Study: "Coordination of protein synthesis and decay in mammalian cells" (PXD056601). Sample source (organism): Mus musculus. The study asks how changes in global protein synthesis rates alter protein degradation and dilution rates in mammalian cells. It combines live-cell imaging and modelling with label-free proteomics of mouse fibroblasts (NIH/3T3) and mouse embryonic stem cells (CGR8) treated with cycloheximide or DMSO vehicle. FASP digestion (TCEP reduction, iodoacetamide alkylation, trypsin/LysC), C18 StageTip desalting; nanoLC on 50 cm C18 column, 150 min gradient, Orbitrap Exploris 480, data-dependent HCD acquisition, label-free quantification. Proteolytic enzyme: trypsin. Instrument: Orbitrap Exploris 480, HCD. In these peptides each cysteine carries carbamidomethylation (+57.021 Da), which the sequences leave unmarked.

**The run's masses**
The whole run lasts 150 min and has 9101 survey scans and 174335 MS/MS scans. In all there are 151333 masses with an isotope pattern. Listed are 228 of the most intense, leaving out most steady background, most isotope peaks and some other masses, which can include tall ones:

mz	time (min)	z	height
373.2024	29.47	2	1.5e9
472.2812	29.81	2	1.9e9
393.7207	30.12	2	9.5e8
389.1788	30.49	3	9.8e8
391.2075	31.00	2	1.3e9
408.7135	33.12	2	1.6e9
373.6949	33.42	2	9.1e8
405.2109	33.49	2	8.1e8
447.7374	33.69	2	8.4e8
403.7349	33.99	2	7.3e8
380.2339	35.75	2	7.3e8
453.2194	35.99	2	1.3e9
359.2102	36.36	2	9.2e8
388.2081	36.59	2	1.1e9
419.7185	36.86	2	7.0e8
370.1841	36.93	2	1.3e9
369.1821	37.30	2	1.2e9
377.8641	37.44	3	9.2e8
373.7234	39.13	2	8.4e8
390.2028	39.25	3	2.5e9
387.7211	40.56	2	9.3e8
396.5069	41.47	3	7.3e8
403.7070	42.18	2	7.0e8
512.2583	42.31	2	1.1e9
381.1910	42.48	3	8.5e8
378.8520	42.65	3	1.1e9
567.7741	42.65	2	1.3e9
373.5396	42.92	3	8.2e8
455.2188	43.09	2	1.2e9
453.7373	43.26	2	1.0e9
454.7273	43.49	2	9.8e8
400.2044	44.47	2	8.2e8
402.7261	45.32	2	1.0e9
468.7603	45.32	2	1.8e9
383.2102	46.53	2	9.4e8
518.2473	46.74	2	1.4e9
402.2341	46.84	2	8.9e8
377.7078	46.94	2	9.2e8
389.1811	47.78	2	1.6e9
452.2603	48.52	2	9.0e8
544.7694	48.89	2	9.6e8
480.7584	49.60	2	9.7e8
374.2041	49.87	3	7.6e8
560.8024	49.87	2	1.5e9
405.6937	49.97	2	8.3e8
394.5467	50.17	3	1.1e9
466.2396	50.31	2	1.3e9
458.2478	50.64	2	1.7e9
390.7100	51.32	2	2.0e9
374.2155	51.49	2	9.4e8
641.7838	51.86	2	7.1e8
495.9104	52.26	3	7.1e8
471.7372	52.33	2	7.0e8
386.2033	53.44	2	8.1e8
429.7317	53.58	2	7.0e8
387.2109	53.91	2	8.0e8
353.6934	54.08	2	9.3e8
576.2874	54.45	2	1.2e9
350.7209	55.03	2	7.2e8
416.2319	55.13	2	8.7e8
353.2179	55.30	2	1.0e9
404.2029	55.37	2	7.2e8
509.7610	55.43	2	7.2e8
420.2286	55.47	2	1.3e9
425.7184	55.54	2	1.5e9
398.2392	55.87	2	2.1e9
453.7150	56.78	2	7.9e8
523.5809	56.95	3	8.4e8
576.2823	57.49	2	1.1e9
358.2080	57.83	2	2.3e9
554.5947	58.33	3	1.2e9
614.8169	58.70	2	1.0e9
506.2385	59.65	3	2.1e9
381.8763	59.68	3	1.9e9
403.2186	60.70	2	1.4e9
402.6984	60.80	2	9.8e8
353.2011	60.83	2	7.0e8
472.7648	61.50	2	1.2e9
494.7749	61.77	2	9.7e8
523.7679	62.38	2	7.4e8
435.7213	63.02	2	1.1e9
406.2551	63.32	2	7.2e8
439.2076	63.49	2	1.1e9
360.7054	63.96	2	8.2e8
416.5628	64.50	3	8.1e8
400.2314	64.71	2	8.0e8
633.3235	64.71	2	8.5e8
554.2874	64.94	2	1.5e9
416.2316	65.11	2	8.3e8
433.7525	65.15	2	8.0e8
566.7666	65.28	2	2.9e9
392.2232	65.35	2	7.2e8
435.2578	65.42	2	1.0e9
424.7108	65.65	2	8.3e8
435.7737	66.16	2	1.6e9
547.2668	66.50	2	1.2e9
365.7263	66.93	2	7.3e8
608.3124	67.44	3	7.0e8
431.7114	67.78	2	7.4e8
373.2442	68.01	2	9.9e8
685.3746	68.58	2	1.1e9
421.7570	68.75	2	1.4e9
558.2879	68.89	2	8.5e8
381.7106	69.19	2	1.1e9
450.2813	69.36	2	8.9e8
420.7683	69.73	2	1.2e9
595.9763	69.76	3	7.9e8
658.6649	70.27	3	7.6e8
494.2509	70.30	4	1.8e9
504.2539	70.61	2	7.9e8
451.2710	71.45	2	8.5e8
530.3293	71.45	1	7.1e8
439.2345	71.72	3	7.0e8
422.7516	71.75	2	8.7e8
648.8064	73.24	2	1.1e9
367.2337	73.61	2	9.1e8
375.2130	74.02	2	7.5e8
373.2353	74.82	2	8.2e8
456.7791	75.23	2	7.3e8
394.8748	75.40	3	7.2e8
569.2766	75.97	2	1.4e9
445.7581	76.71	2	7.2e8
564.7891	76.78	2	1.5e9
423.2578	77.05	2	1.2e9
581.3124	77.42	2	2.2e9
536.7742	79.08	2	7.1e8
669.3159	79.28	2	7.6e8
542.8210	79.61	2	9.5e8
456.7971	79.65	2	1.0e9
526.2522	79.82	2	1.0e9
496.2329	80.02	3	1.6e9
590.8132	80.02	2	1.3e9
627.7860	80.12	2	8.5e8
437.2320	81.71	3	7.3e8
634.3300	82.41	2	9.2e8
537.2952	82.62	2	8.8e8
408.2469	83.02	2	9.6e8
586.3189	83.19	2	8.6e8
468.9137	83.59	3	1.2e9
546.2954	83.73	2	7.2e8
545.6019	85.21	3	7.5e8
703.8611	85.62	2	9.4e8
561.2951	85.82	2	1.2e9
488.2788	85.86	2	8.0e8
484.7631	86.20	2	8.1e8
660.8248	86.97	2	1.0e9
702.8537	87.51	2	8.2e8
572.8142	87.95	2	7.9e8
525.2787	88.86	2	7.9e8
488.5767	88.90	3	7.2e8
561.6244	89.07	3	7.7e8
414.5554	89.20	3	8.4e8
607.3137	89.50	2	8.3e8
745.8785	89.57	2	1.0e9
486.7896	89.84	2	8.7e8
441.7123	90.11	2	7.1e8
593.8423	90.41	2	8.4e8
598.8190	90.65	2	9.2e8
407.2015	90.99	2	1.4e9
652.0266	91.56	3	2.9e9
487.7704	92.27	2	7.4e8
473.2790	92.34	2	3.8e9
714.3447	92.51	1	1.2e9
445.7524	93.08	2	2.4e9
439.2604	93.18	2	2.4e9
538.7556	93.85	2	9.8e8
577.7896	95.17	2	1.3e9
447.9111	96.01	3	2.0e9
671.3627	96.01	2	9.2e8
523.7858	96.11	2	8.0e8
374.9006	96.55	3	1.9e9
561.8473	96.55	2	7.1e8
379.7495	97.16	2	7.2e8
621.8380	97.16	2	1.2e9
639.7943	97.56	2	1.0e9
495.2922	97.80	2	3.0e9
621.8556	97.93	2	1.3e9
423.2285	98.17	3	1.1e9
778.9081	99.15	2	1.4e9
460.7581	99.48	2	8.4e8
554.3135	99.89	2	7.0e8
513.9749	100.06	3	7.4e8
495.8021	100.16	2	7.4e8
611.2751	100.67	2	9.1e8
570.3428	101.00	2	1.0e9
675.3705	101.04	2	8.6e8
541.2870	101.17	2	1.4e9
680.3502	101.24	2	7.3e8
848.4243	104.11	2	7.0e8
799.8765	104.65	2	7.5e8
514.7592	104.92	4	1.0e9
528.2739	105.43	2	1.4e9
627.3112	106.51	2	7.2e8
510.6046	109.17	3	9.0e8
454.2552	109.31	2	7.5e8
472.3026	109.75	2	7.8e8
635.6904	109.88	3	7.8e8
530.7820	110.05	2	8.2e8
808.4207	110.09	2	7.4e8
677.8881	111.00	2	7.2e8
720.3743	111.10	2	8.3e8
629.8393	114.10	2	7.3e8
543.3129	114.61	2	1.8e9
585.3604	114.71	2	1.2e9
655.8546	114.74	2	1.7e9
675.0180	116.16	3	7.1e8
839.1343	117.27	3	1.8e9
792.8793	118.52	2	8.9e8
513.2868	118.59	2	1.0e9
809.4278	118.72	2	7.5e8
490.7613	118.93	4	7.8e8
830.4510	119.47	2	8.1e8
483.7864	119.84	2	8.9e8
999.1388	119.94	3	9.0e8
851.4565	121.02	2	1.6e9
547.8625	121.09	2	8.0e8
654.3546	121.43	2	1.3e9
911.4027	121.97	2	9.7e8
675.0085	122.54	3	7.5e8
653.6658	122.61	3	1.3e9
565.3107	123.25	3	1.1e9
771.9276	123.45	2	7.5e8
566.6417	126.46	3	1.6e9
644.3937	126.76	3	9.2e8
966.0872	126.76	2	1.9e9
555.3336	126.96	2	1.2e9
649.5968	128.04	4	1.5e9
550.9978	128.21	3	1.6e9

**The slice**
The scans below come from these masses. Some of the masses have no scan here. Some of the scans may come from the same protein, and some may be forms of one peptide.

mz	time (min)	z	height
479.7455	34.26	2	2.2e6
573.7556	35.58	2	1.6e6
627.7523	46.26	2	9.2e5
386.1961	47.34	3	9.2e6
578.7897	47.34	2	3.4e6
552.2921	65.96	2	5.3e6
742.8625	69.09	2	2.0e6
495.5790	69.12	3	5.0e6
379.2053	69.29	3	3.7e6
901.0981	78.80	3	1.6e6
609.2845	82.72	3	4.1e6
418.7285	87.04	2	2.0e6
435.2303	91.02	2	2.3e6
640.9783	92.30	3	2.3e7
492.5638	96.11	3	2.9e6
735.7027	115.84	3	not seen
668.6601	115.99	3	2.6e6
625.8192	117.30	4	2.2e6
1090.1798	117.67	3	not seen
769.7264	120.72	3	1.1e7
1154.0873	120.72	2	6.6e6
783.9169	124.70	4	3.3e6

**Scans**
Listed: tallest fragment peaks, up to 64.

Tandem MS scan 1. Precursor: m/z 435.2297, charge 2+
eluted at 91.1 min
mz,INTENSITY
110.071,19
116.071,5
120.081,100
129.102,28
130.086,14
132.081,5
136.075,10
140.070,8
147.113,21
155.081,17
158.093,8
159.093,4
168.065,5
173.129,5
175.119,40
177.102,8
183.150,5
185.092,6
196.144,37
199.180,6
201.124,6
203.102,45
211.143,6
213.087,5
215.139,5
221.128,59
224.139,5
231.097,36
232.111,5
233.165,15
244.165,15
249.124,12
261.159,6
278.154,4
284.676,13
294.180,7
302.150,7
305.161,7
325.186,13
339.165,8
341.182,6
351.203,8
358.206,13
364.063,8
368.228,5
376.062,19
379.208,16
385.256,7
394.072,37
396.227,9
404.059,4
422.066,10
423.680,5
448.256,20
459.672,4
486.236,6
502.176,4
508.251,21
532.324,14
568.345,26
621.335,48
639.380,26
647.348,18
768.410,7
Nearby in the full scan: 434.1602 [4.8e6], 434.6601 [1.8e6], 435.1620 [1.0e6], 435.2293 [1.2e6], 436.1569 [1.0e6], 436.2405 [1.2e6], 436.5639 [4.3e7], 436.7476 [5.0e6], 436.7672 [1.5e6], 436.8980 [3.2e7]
Peak identities: 120.081 -> immonium F, 158.093 -> y1-NH3, 175.119 -> y1, 221.128 -> a2, 249.124 -> b2, 305.161 -> y2-NH3, 379.208 -> y3, 508.251 -> y4, 621.335 -> y5, 768.410 -> y6
Proposed peptides:
1) TFLEGFR (0.99)
Protein: Brefeldin A-inhibited guanine nucleotide-exchange protein 2 (Arfgef2, A2A5R2)

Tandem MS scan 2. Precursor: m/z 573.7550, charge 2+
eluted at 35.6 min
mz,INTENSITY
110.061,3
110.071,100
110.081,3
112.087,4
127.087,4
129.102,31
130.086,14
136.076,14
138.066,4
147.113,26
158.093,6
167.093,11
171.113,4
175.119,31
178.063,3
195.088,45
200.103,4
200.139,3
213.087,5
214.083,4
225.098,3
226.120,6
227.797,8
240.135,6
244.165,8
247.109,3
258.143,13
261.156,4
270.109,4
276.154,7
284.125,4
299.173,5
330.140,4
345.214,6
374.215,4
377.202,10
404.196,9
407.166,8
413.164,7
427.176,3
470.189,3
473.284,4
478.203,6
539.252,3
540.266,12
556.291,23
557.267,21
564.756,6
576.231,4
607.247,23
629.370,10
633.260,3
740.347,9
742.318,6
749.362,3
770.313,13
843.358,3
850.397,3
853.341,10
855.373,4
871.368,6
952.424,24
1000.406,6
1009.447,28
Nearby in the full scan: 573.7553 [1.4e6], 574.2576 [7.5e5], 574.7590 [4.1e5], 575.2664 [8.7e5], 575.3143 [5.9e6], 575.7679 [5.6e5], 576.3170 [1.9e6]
Peak identities: 110.071 -> immonium H, 129.102 -> y1-H2O, 130.086 -> y1-NH3, 136.076 -> immonium Y, 147.113 -> y1, 167.093 -> a2, 195.088 -> b2, 213.087 -> int(PD), 258.143 -> y2-H2O, 270.109 -> int(GPD), 276.154 -> y2, 284.125 -> int(PDA), 377.202 -> y3, 407.166 -> b4, 413.164 -> int(PDAE), 427.176 -> b8-H2O^2, 478.203 -> b5, 540.266 -> y4, 564.756 -> parent-H2O^2, 576.231 -> int(PDAEY), 607.247 -> b6, 740.347 -> y6, 742.318 -> a7, 770.313 -> b7, 853.341 -> b8-H2O, 855.373 -> y7, 952.424 -> y8, 1000.406 -> b9, 1009.447 -> y9
Proposed peptides:
1) HGPDAEYTEK (0.99)
Protein: Ephrin type-B receptor 3 (Ephb3, P54754)

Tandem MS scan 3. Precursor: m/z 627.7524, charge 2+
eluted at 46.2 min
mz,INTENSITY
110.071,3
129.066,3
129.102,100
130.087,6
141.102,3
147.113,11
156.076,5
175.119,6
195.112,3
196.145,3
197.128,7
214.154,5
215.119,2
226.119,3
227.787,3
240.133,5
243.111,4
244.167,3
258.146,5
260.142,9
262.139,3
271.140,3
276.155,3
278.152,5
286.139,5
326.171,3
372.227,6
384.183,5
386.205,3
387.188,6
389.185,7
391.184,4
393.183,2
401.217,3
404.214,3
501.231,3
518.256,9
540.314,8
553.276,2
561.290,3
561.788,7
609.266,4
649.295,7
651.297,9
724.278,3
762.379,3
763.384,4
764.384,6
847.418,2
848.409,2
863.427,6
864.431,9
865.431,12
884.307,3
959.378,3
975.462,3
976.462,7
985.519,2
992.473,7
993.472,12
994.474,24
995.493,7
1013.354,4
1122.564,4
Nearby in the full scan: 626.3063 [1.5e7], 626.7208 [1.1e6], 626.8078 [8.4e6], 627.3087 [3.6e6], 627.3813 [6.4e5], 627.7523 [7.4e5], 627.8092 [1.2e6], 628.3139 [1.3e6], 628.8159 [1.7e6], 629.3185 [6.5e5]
Peak identities: 129.102 -> y1-H2O, 130.087 -> y1-NH3, 147.113 -> y1, 214.154 -> a2, 260.142 -> y2-H2O, 278.152 -> y2, 393.183 -> y3, 609.266 -> y5, 724.278 -> y6, 884.307 -> y7, 1013.354 -> y8
Proposed peptides:
1) QIECDSEDMK (0.90)
Protein: THO complex subunit 1 (Thoc1, Q8R3N6)

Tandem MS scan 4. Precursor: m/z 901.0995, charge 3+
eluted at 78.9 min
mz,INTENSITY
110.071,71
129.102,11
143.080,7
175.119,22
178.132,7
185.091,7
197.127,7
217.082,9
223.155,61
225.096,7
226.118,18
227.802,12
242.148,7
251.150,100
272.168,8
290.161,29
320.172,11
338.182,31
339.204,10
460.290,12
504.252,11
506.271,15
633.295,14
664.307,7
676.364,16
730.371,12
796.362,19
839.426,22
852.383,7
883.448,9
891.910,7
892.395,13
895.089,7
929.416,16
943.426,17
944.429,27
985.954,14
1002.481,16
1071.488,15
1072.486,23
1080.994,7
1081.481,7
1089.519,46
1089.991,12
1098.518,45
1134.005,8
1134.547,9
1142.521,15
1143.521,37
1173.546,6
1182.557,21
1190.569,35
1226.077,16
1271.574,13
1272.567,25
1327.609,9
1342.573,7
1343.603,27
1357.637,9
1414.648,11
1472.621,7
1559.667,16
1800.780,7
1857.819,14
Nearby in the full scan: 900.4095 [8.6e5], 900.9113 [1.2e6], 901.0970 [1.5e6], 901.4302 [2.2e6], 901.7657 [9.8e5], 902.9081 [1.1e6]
Peak identities: 110.071 -> immonium H, 175.119 -> y1, 185.091 -> int(SP), 217.082 -> int(SE), 223.155 -> a2, 225.096 -> int(SH), 226.118 -> int(PQ), 242.148 -> int(QL), 251.150 -> b2, 320.172 -> b3-H2O, 338.182 -> b3, 339.204 -> int(PQL), 460.290 -> y4, 506.271 -> b5, 664.307 -> y11^2, 676.364 -> y6, 839.426 -> y7, 852.383 -> y15^2, 891.910 -> y16-H2O^2, 892.395 -> y16-NH3^2, 895.089 -> parent-H2O^3, 929.416 -> y17^2, 985.954 -> y18^2, 1002.481 -> y8, 1072.486 -> y9-NH3, 1089.519 -> y9, 1089.991 -> y20-NH3^2, 1098.518 -> y20^2, 1173.546 -> y10-NH3, 1182.557 -> y22^2, 1190.569 -> y10, 1226.077 -> y23^2, 1327.609 -> y11, 1357.637 -> b14-NH3, 1414.648 -> y12, 1800.780 -> y16, 1857.819 -> y17
Proposed peptides:
1) HLSPAPQLGPSSDSHTSYYSESVVR (0.99)
Protein: SUN domain-containing protein 2 (Sun2, Q8BJS4)

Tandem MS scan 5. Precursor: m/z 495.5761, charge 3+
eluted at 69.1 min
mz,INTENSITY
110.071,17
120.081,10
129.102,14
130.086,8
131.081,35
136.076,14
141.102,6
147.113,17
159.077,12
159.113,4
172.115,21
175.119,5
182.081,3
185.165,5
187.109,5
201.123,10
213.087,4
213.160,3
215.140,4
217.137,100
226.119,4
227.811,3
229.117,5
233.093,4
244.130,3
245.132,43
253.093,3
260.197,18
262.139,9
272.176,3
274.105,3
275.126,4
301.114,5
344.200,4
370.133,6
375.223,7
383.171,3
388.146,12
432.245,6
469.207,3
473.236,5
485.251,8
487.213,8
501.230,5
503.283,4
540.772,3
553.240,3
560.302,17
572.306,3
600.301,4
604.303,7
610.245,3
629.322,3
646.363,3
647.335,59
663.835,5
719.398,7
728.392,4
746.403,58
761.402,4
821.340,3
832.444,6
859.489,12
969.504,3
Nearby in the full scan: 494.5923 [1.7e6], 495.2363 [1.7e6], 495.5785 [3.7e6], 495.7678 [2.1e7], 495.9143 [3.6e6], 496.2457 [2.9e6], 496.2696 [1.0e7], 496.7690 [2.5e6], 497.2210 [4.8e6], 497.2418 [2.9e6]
Peak identities: 110.071 -> immonium H, 129.102 -> y1-H2O, 130.086 -> y1-NH3, 131.081 -> a2, 147.113 -> y1, 159.077 -> b2, 244.130 -> y2-H2O, 262.139 -> y2, 274.105 -> b3, 375.223 -> y3, 485.251 -> y8^2, 540.772 -> y9-H2O^2, 663.835 -> y11^2, 832.444 -> y7, 969.504 -> y8
Proposed peptides:
1) SADLEHDQTLLDK (0.99)
Protein: CLIP-associating protein 1 (Clasp1, Q80TV8)
Apparently also in the isolation window: MLVSGAGDIK, charge 2, m/z 495.77; its peaks: 245.132 -> b2, 260.197 -> y2, 344.200 -> b3, 432.245 -> y4, 503.283 -> y5, 560.302 -> y6, 647.335 -> y7, 746.403 -> y8, 859.489 -> y9

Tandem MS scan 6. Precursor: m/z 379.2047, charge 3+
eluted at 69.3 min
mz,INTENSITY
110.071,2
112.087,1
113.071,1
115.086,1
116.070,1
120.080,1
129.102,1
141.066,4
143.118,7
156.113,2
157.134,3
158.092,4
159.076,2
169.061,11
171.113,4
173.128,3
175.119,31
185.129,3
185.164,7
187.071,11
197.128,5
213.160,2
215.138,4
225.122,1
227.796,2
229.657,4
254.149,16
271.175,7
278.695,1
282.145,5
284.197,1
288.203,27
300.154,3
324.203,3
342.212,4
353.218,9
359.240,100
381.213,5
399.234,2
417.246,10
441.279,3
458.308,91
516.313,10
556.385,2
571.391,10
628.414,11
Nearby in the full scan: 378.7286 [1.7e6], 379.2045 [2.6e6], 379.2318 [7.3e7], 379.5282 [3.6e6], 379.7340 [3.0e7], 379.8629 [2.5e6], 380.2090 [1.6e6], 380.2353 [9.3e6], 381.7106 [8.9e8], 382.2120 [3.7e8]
Peak identities: nothing assigned
Proposed peptides: unidentified
Seems to contain ions of: EGIVALR, charge 2, m/z 379.23; its peaks: 175.119 -> y1, 187.071 -> b2, 288.203 -> y2, 300.154 -> b3, 359.240 -> y3, 458.308 -> y4, 571.391 -> y5, 628.414 -> y6

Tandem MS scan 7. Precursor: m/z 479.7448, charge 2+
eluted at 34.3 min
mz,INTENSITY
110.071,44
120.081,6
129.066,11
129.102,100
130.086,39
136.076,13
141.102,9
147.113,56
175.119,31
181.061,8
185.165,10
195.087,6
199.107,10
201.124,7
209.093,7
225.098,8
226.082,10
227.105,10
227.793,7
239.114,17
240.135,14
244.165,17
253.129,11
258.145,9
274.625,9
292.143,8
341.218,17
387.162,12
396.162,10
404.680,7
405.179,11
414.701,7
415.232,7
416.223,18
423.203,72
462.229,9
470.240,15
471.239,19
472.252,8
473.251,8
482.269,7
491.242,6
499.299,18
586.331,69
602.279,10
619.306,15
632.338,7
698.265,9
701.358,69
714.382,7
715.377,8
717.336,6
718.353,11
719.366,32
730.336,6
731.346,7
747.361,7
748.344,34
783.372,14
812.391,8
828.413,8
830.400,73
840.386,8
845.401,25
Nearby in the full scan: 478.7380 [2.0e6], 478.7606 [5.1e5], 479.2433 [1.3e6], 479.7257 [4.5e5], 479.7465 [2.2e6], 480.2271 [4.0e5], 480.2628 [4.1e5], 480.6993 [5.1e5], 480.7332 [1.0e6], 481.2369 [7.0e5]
Peak identities: 129.102 -> y1-H2O, 130.086 -> y1-NH3, 147.113 -> y1, 258.145 -> y2-H2O, 423.203 -> y7^2, 471.239 -> parent-NH3^2, 491.242 -> y4, 602.279 -> y5-NH3, 619.306 -> y5, 730.336 -> y6-H2O, 748.344 -> y6, 812.391 -> b7, 845.401 -> y7
Proposed peptides:
1) LPEQQSEK (0.99)
Protein: Brefeldin A-inhibited guanine nucleotide-exchange protein 2 (Arfgef2, A2A5R2)
Apparently also in the isolation window: KEDSPNLR, charge 2, m/z 479.75; its peaks: 175.119 -> y1, 499.299 -> y4, 586.331 -> y5, 701.358 -> y6, 830.400 -> y7

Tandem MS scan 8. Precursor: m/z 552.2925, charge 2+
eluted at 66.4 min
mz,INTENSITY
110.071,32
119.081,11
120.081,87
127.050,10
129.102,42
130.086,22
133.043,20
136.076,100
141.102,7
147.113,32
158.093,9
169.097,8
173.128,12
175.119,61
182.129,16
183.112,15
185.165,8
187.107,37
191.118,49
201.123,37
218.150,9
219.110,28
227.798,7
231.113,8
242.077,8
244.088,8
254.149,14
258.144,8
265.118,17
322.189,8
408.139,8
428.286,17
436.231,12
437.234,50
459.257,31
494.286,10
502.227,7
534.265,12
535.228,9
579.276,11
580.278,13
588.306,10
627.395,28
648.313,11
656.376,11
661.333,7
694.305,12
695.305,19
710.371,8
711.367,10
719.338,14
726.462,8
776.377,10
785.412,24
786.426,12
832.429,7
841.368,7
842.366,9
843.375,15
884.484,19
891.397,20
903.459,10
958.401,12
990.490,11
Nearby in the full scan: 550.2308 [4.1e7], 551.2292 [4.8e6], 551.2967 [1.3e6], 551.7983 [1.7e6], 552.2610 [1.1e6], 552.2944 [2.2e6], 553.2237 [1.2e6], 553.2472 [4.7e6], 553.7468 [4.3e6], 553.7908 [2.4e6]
Peak identities: 129.102 -> y1-H2O, 130.086 -> y1-NH3, 147.113 -> y1, 173.128 -> a2, 183.112 -> b2-H2O, 201.123 -> b2, 254.149 -> b3-H2O, 258.144 -> y2-NH3, 459.257 -> y4, 719.338 -> y6, 832.429 -> y7, 903.459 -> y8, 990.490 -> y9
Proposed peptides:
1) ISALMEPSQK (0.99)
Protein: Tensin-3 (Tns3, Q5SSZ5)

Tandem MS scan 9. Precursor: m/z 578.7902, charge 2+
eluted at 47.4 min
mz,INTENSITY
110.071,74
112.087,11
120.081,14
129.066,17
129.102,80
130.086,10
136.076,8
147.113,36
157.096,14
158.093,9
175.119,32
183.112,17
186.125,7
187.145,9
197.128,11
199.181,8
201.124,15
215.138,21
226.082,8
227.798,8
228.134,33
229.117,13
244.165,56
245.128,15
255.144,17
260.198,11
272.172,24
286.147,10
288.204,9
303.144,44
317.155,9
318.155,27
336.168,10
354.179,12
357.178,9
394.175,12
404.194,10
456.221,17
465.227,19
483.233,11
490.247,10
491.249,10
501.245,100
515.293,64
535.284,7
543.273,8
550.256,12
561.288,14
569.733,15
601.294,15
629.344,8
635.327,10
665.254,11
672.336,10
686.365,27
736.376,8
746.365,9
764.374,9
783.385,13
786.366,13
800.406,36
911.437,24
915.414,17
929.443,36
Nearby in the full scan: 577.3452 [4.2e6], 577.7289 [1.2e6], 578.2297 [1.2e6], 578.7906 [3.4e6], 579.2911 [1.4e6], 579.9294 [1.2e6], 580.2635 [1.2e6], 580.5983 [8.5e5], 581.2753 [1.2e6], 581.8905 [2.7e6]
Peak identities: 110.071 -> immonium H, 112.087 -> immonium R-NH3, 158.093 -> y1-NH3, 175.119 -> y1, 228.134 -> b2, 357.178 -> b3, 404.194 -> y3-NH3, 456.221 -> y7-H2O^2, 465.227 -> y7^2, 550.256 -> y4, 736.376 -> b6, 783.385 -> y6-NH3, 800.406 -> y6, 911.437 -> y7-H2O, 929.443 -> y7
Proposed peptides:
1) NLEHLEM[Oxidation]VR (0.99)
Protein: F-box only protein 38 (Fbxo38, Q8BMI0)

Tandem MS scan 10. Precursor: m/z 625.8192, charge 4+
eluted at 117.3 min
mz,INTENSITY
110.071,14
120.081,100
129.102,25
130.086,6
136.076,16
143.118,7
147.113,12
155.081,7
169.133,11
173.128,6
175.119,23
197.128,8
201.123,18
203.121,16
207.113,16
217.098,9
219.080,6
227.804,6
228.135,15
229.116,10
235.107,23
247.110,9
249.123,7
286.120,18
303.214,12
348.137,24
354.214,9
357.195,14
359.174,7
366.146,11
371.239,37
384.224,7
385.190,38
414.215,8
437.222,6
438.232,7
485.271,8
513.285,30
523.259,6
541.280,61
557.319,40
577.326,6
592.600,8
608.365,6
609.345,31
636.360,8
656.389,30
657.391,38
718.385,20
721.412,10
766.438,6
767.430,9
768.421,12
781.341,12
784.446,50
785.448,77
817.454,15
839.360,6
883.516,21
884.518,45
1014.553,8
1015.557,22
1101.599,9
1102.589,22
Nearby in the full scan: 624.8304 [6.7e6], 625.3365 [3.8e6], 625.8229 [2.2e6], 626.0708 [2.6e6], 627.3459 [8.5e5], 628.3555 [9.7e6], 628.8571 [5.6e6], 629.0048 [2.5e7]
Peak identities: 110.071 -> immonium H, 120.081 -> immonium F, 175.119 -> y1, 303.214 -> y2, 523.259 -> b6, 636.360 -> y13^2, 718.385 -> y7, 721.412 -> y15^2, 781.341 -> b8, 817.454 -> y8, 1101.599 -> y11
Proposed peptides:
1) GHSLAGEEFMGLGLGNLVSGGVDKR (0.90)
Protein: Brefeldin A-inhibited guanine nucleotide-exchange protein 2 (Arfgef2, A2A5R2)
Apparently also in the isolation window: FSMVQVWPVR, charge 2, m/z 624.83; its peaks: 235.107 -> b2, 366.146 -> b3, 371.239 -> y3, 557.319 -> y4, 656.389 -> y5, 784.446 -> y6, 883.516 -> y7, 1014.553 -> y8

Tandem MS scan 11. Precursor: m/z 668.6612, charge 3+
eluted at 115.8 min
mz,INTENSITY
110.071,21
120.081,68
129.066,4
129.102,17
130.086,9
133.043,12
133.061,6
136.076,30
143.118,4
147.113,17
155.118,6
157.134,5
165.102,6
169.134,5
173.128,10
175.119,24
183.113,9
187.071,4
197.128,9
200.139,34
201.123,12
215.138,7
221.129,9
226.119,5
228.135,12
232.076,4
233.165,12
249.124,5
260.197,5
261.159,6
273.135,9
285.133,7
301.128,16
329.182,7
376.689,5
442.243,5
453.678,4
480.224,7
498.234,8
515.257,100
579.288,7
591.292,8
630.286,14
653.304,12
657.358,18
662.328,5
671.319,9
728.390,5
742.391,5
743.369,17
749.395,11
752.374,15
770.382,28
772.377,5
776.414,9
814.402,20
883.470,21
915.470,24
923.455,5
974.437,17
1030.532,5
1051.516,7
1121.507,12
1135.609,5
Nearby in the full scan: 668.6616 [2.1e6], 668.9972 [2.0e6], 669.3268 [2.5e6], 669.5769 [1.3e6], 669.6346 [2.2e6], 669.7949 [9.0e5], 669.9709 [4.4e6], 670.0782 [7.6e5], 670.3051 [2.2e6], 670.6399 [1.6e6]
Peak identities: 110.071 -> immonium H, 120.081 -> immonium F, 133.043 -> immonium C(cam), 136.076 -> immonium Y, 169.134 -> int(PV-CO), 175.119 -> y1, 197.128 -> int(PV), 226.119 -> int(PQ), 232.076 -> int(CA), 233.165 -> int(IF-CO), 249.124 -> y4-H2O^2, 261.159 -> int(IF), 273.135 -> a2, 301.128 -> b2, 376.689 -> b7-H2O^2, 442.243 -> b8^2, 498.234 -> y4-NH3, 515.257 -> y4, 630.286 -> y5, 653.304 -> b6-H2O, 671.319 -> b6, 742.391 -> a7, 743.369 -> y6, 752.374 -> b7-H2O, 770.382 -> b7, 814.402 -> y7, 883.470 -> b8, 974.437 -> y8, 1030.532 -> b9, 1121.507 -> y9
Proposed peptides:
1) HYPVSSVIFCALDPQDR (0.99)
Protein: Tensin-3 (Tns3, Q5SSZ5)

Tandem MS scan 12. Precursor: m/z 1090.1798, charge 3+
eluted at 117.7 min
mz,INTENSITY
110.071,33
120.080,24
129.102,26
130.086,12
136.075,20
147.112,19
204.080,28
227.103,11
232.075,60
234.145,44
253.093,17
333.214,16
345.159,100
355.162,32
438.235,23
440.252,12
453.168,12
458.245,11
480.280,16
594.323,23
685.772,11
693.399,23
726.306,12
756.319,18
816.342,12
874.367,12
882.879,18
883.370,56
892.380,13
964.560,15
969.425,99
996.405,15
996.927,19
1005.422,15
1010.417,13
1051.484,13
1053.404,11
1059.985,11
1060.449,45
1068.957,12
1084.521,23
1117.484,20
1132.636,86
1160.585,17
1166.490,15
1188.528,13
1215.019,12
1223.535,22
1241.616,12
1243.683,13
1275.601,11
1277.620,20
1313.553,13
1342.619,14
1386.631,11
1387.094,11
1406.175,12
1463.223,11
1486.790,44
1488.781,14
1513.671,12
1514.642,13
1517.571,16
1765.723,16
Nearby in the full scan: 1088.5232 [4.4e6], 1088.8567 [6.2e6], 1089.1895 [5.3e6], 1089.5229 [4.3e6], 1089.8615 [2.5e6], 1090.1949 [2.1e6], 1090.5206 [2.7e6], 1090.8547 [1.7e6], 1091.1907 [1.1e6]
Peak identities: 110.071 -> immonium H, 120.080 -> immonium F, 129.102 -> y1-H2O, 130.086 -> y1-NH3, 147.112 -> y1, 227.103 -> int(PE), 234.145 -> y2, 253.093 -> int(HD), 333.214 -> y3, 355.162 -> int(PEQ), 440.252 -> int(PASAI), 480.280 -> y4, 594.323 -> y5, 693.399 -> y6, 756.319 -> b8-NH3, 882.879 -> b16-H2O^2, 883.370 -> b16-NH3^2, 964.560 -> y9, 996.405 -> b18-NH3^2, 1053.404 -> b10-NH3, 1060.449 -> b19-NH3^2, 1068.957 -> b19^2, 1084.521 -> parent-NH3^3, 1117.484 -> b20^2, 1132.636 -> y11, 1166.490 -> b11-NH3, 1223.535 -> b23-NH3^2, 1243.683 -> y12-NH3, 1313.553 -> b12-NH3, 1386.631 -> b26-NH3^2, 1463.223 -> y26^2, 1486.790 -> y14, 1765.723 -> b16-NH3
Proposed peptides:
1) QGSATDNVCHLFAEHDPEQPASAIVNFVSK (0.90)
Protein: Tensin-3 (Tns3, Q5SSZ5)

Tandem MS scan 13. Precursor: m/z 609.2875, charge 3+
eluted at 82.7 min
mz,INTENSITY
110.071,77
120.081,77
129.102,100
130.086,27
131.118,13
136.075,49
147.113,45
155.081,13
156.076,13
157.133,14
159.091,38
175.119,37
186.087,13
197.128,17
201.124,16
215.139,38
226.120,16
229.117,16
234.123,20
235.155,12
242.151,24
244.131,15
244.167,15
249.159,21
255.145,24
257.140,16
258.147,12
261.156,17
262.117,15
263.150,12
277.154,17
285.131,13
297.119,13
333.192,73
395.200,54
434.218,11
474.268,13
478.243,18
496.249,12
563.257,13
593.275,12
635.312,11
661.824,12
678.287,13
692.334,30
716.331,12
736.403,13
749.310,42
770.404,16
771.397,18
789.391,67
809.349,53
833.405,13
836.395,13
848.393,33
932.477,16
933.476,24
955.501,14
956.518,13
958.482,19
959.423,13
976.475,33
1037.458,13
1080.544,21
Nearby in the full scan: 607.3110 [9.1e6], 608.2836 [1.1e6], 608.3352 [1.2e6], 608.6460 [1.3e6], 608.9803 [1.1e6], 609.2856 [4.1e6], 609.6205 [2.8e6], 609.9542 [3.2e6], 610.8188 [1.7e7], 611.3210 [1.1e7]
Peak identities: 120.081 -> immonium F, 129.102 -> y1-H2O, 130.086 -> y1-NH3, 147.113 -> y1, 244.131 -> y2-NH3, 261.156 -> y2, 395.200 -> y7^2, 478.243 -> b4, 593.275 -> b5, 635.312 -> y5, 692.334 -> y6, 789.391 -> y7, 809.349 -> b7, 1037.458 -> b9
Proposed peptides:
1) KFMADTDLDPGCTLNK (0.99)
Protein: Threonine--tRNA ligase 1, cytoplasmic (Tars1, Q9D0R2)

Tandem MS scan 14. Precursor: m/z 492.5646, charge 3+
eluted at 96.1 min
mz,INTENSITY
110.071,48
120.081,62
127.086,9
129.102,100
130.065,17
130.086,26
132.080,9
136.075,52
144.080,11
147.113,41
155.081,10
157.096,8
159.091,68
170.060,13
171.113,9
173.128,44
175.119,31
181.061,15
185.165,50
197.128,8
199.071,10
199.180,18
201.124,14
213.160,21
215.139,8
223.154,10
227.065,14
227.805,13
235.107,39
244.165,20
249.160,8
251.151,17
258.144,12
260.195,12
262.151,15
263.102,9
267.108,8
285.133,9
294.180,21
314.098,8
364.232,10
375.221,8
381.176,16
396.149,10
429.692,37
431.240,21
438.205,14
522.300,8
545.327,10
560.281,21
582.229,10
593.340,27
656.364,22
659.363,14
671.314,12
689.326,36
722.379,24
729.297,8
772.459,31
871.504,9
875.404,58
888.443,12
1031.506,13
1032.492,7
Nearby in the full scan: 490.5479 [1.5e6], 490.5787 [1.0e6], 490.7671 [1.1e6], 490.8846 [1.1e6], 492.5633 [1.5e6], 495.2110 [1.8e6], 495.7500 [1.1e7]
Peak identities: 110.071 -> immonium H, 120.081 -> immonium F, 129.102 -> y1-H2O, 130.086 -> y1-NH3, 147.113 -> y1, 159.091 -> immonium W, 227.065 -> b2-H2O, 258.144 -> int(SLG), 294.180 -> y2, 314.098 -> b3-H2O, 396.149 -> int(EEH), 429.692 -> y6-NH3^2, 431.240 -> y3, 438.205 -> y6^2, 560.281 -> y4, 582.229 -> int(WEEH), 671.314 -> y5-H2O, 689.326 -> y5, 875.404 -> y6
Proposed peptides:
1) EDSLGVWEEHFK (0.99)
Protein: CLIP-associating protein 1 (Clasp1, Q80TV8)

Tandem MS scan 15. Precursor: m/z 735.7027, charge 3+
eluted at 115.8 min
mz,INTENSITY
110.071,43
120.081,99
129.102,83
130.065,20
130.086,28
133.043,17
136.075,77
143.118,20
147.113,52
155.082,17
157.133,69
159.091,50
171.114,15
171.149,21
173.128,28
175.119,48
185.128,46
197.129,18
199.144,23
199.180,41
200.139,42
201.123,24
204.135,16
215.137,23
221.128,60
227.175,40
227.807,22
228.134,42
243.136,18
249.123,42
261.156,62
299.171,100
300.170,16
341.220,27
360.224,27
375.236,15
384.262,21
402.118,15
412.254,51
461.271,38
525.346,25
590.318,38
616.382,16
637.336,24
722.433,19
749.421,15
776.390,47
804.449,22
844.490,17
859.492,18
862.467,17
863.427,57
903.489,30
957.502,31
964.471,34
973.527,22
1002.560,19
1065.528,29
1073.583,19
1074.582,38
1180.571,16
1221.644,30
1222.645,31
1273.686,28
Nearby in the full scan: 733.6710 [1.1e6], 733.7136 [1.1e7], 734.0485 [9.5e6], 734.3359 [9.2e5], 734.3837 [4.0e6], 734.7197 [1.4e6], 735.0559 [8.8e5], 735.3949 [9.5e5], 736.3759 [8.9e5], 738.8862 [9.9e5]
Peak identities: 129.102 -> y1-H2O, 130.086 -> y1-NH3, 147.113 -> y1, 157.133 -> a2, 159.091 -> immonium W, 185.128 -> b2, 204.135 -> y2, 261.156 -> y3, 299.171 -> b3, 341.220 -> int(INI), 360.224 -> y4, 384.262 -> a4, 412.254 -> b4, 461.271 -> y5, 525.346 -> b5, 590.318 -> y6, 776.390 -> y7, 863.427 -> y8, 964.471 -> y9, 1065.528 -> y10
Proposed peptides:
1) AINILLEGNSDTTSWETVGGK (0.99)
Protein: Ubiquitin-associated protein 2 (Ubap2, Q91VX2)

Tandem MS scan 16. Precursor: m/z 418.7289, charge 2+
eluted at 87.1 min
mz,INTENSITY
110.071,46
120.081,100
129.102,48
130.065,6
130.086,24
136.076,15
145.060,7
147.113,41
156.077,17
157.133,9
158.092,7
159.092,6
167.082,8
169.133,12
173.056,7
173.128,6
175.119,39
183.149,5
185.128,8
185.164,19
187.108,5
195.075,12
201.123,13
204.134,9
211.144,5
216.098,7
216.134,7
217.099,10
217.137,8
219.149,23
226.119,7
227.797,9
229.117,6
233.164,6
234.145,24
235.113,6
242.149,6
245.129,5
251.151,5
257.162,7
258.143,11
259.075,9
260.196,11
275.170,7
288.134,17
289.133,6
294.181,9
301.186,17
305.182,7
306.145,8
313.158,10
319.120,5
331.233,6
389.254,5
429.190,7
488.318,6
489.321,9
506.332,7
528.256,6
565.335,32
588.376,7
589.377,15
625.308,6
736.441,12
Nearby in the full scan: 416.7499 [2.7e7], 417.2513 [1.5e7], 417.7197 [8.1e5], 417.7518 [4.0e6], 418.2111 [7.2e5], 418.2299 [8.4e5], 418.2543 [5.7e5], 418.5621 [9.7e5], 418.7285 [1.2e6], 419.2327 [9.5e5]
Peak identities: 120.081 -> immonium F, 129.102 -> y1-H2O, 130.086 -> y1-NH3, 145.060 -> a2, 147.113 -> y1, 173.056 -> b2, 201.123 -> y4-NH3^2, 260.196 -> y2, 288.134 -> int(FSA-H2O), 306.145 -> int(FSA), 331.233 -> y3, 565.335 -> y5
Proposed peptides:
1) DGVFSALK (0.98)
Protein: F-box only protein 38 (Fbxo38, Q8BMI0)

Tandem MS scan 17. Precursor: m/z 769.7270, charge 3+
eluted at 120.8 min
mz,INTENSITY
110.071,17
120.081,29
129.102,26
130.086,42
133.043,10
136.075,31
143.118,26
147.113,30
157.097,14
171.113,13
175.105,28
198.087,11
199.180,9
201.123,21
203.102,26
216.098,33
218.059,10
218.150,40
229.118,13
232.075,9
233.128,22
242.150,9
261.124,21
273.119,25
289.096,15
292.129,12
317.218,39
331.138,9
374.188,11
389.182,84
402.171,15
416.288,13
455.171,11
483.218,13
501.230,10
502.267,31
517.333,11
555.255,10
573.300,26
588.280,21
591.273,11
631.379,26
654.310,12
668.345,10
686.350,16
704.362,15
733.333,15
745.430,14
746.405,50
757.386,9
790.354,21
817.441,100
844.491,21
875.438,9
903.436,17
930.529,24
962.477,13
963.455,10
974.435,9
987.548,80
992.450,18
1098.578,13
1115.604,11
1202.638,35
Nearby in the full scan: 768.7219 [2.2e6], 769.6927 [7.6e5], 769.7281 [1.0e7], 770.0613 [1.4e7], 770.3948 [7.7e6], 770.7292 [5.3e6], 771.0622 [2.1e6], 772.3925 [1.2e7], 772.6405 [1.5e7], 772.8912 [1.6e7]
Peak identities: 129.102 -> y1-H2O, 130.086 -> y1-NH3, 133.043 -> immonium C(cam), 136.075 -> immonium Y, 143.118 -> int(GI-CO), 147.113 -> y1, 171.113 -> int(GI), 175.105 -> a2, 198.087 -> int(SQ-H2O), 201.123 -> y2-NH3, 203.102 -> b2, 216.098 -> int(SQ), 218.059 -> int(CG), 218.150 -> y2, 232.075 -> int(AC), 233.128 -> int(PY-CO), 242.150 -> int(QI), 261.124 -> int(PY), 273.119 -> int(SQG), 289.096 -> int(ACG), 292.129 -> int(YQ), 317.218 -> y3, 389.182 -> int(PYQ), 416.288 -> y4, 502.267 -> int(PYQI), 517.333 -> y5, 573.300 -> int(PYQIA), 591.273 -> b5, 631.379 -> y6, 686.350 -> b6-H2O, 704.362 -> b6, 733.333 -> int(PYQIAC), 746.405 -> y7, 757.386 -> b7-H2O, 817.441 -> y8, 930.529 -> y9, 974.435 -> b9-H2O, 987.548 -> y10, 992.450 -> b9, 1098.578 -> y11-NH3, 1115.604 -> y11, 1202.638 -> y12
Proposed peptides:
1) TTPYQIACGISQGLADNTVVAK (0.99)
Protein: Threonine--tRNA ligase 1, cytoplasmic (Tars1, Q9D0R2)

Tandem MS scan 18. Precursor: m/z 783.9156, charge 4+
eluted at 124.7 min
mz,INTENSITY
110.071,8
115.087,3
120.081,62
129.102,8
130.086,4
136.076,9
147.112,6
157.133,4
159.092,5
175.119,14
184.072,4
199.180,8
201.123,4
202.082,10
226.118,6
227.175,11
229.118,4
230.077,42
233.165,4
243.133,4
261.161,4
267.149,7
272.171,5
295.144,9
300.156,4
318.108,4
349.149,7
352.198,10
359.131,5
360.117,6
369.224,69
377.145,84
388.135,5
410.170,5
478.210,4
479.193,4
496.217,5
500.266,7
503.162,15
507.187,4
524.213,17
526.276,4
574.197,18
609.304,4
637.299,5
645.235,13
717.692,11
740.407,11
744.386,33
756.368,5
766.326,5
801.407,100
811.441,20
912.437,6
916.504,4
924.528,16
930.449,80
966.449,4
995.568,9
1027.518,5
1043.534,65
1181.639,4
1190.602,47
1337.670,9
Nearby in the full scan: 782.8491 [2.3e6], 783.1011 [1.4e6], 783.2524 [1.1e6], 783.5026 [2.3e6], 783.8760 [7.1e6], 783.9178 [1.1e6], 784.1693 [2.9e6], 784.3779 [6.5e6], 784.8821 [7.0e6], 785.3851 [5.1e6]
Peak identities: 129.102 -> y1-H2O, 130.086 -> y1-NH3, 147.112 -> y1, 199.180 -> a2, 227.175 -> b2, 916.504 -> y9, 1043.534 -> y20^2
Proposed peptides:
1) LLIPERDPLEEIAENSPQTAANSAAELLK (0.60)
2) anything else (0.40)
Protein: Tensin-3 (Tns3, Q5SSZ5), if the peptide is right
Apparently also in the isolation window: NDFFLEGPFMPPR, charge 2, m/z 783.88; its peaks: 175.119 -> y1, 230.077 -> b2, 272.171 -> y2, 369.224 -> y3, 377.145 -> b3, 500.266 -> y4, 524.213 -> b4, 637.299 -> b5, 744.386 -> y6, 801.407 -> y7, 930.449 -> y8, 1190.602 -> y10, 1337.670 -> y11

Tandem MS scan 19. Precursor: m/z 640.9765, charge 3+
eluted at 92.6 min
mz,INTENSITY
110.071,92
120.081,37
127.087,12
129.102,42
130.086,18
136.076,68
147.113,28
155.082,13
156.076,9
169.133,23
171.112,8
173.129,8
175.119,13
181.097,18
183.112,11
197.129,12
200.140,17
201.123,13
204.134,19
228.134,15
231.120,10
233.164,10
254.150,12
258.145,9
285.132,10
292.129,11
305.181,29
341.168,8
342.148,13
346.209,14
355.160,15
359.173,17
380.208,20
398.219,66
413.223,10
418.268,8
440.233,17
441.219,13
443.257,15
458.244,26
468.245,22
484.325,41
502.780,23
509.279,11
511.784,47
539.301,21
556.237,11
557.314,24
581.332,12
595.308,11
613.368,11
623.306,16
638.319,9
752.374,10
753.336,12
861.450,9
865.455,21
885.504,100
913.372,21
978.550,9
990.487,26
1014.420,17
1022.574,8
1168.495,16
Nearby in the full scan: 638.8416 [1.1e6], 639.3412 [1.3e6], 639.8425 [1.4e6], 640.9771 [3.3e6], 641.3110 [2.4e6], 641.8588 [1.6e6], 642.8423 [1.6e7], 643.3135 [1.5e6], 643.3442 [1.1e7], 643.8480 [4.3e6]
Peak identities: 129.102 -> y1-H2O, 130.086 -> y1-NH3, 136.076 -> immonium Y, 147.113 -> y1, 200.140 -> a2, 228.134 -> b2, 254.150 -> int(PVG), 258.145 -> y2-NH3, 341.168 -> b3-H2O, 342.148 -> b3-NH3, 346.209 -> y3, 359.173 -> b3, 440.233 -> b4-H2O, 441.219 -> b4-NH3, 458.244 -> b4, 509.279 -> y4, 539.301 -> b5-H2O, 556.237 -> y9^2, 557.314 -> b5, 638.319 -> y5, 753.336 -> y6, 913.372 -> y7, 1014.420 -> y8, 1168.495 -> y10
Proposed peptides:
1) QVMVVPVGPTCDEYAQK (0.99)
Protein: Threonine--tRNA ligase 1, cytoplasmic (Tars1, Q9D0R2)

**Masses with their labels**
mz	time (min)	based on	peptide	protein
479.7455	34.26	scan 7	LPEQQSEK	Arfgef2
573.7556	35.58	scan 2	HGPDAEYTEK	Ephb3
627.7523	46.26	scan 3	QIECDSEDMK	Thoc1
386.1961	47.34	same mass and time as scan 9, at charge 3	NLEHLEM[Oxidation]VR	Fbxo38
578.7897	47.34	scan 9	NLEHLEM[Oxidation]VR	Fbxo38
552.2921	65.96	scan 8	ISALMEPSQK	Tns3
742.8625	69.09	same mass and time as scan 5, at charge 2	SADLEHDQTLLDK	Clasp1
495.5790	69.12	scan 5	SADLEHDQTLLDK	Clasp1
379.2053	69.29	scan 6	unlabelled	-
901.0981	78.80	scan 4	HLSPAPQLGPSSDSHTSYYSESVVR	Sun2
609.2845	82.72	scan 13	KFMADTDLDPGCTLNK	Tars1
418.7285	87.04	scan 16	DGVFSALK	Fbxo38
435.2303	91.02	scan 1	TFLEGFR	Arfgef2
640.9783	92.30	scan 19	QVMVVPVGPTCDEYAQK	Tars1
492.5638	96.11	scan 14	EDSLGVWEEHFK	Clasp1
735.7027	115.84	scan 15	AINILLEGNSDTTSWETVGGK	Ubap2
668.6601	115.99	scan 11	HYPVSSVIFCALDPQDR	Tns3
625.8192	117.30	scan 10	GHSLAGEEFMGLGLGNLVSGGVDKR	Arfgef2
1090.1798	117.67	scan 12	QGSATDNVCHLFAEHDPEQPASAIVNFVSK	Tns3
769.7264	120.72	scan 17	TTPYQIACGISQGLADNTVVAK	Tars1
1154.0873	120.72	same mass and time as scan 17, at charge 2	TTPYQIACGISQGLADNTVVAK	Tars1
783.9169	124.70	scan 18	LLIPERDPLEEIAENSPQTAANSAAELLK (uncertain)	Tns3, if the peptide is right

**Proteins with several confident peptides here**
- Scans 1, 7 and 10: 3 peptides of Brefeldin A-inhibited guanine nucleotide-exchange protein 2 (Arfgef2, A2A5R2). These scans cover residues 735-741, 1034-1058 and 1394-1401 of its 1792 residues.
- Scans 5 and 14: 2 peptides of CLIP-associating protein 1 (Clasp1, Q80TV8). These scans cover residues 37-49 and 1331-1342 of its 1535 residues.
- Scans 8, 11 and 12: 3 peptides of Tensin-3 (Tns3, Q5SSZ5). These scans cover residues 148-157, 1367-1383 and 1402-1431 of its 1440 residues. Scan 18 may belong here too.
- Scans 9 and 16: 2 peptides of F-box only protein 38 (Fbxo38, Q8BMI0). These scans cover residues 263-271 and 334-341 of its 1194 residues.
- Scans 13, 17 and 19: 3 peptides of Threonine--tRNA ligase 1, cytoplasmic (Tars1, Q9D0R2). These scans cover residues 99-120, 619-635 and 644-659 of its 722 residues.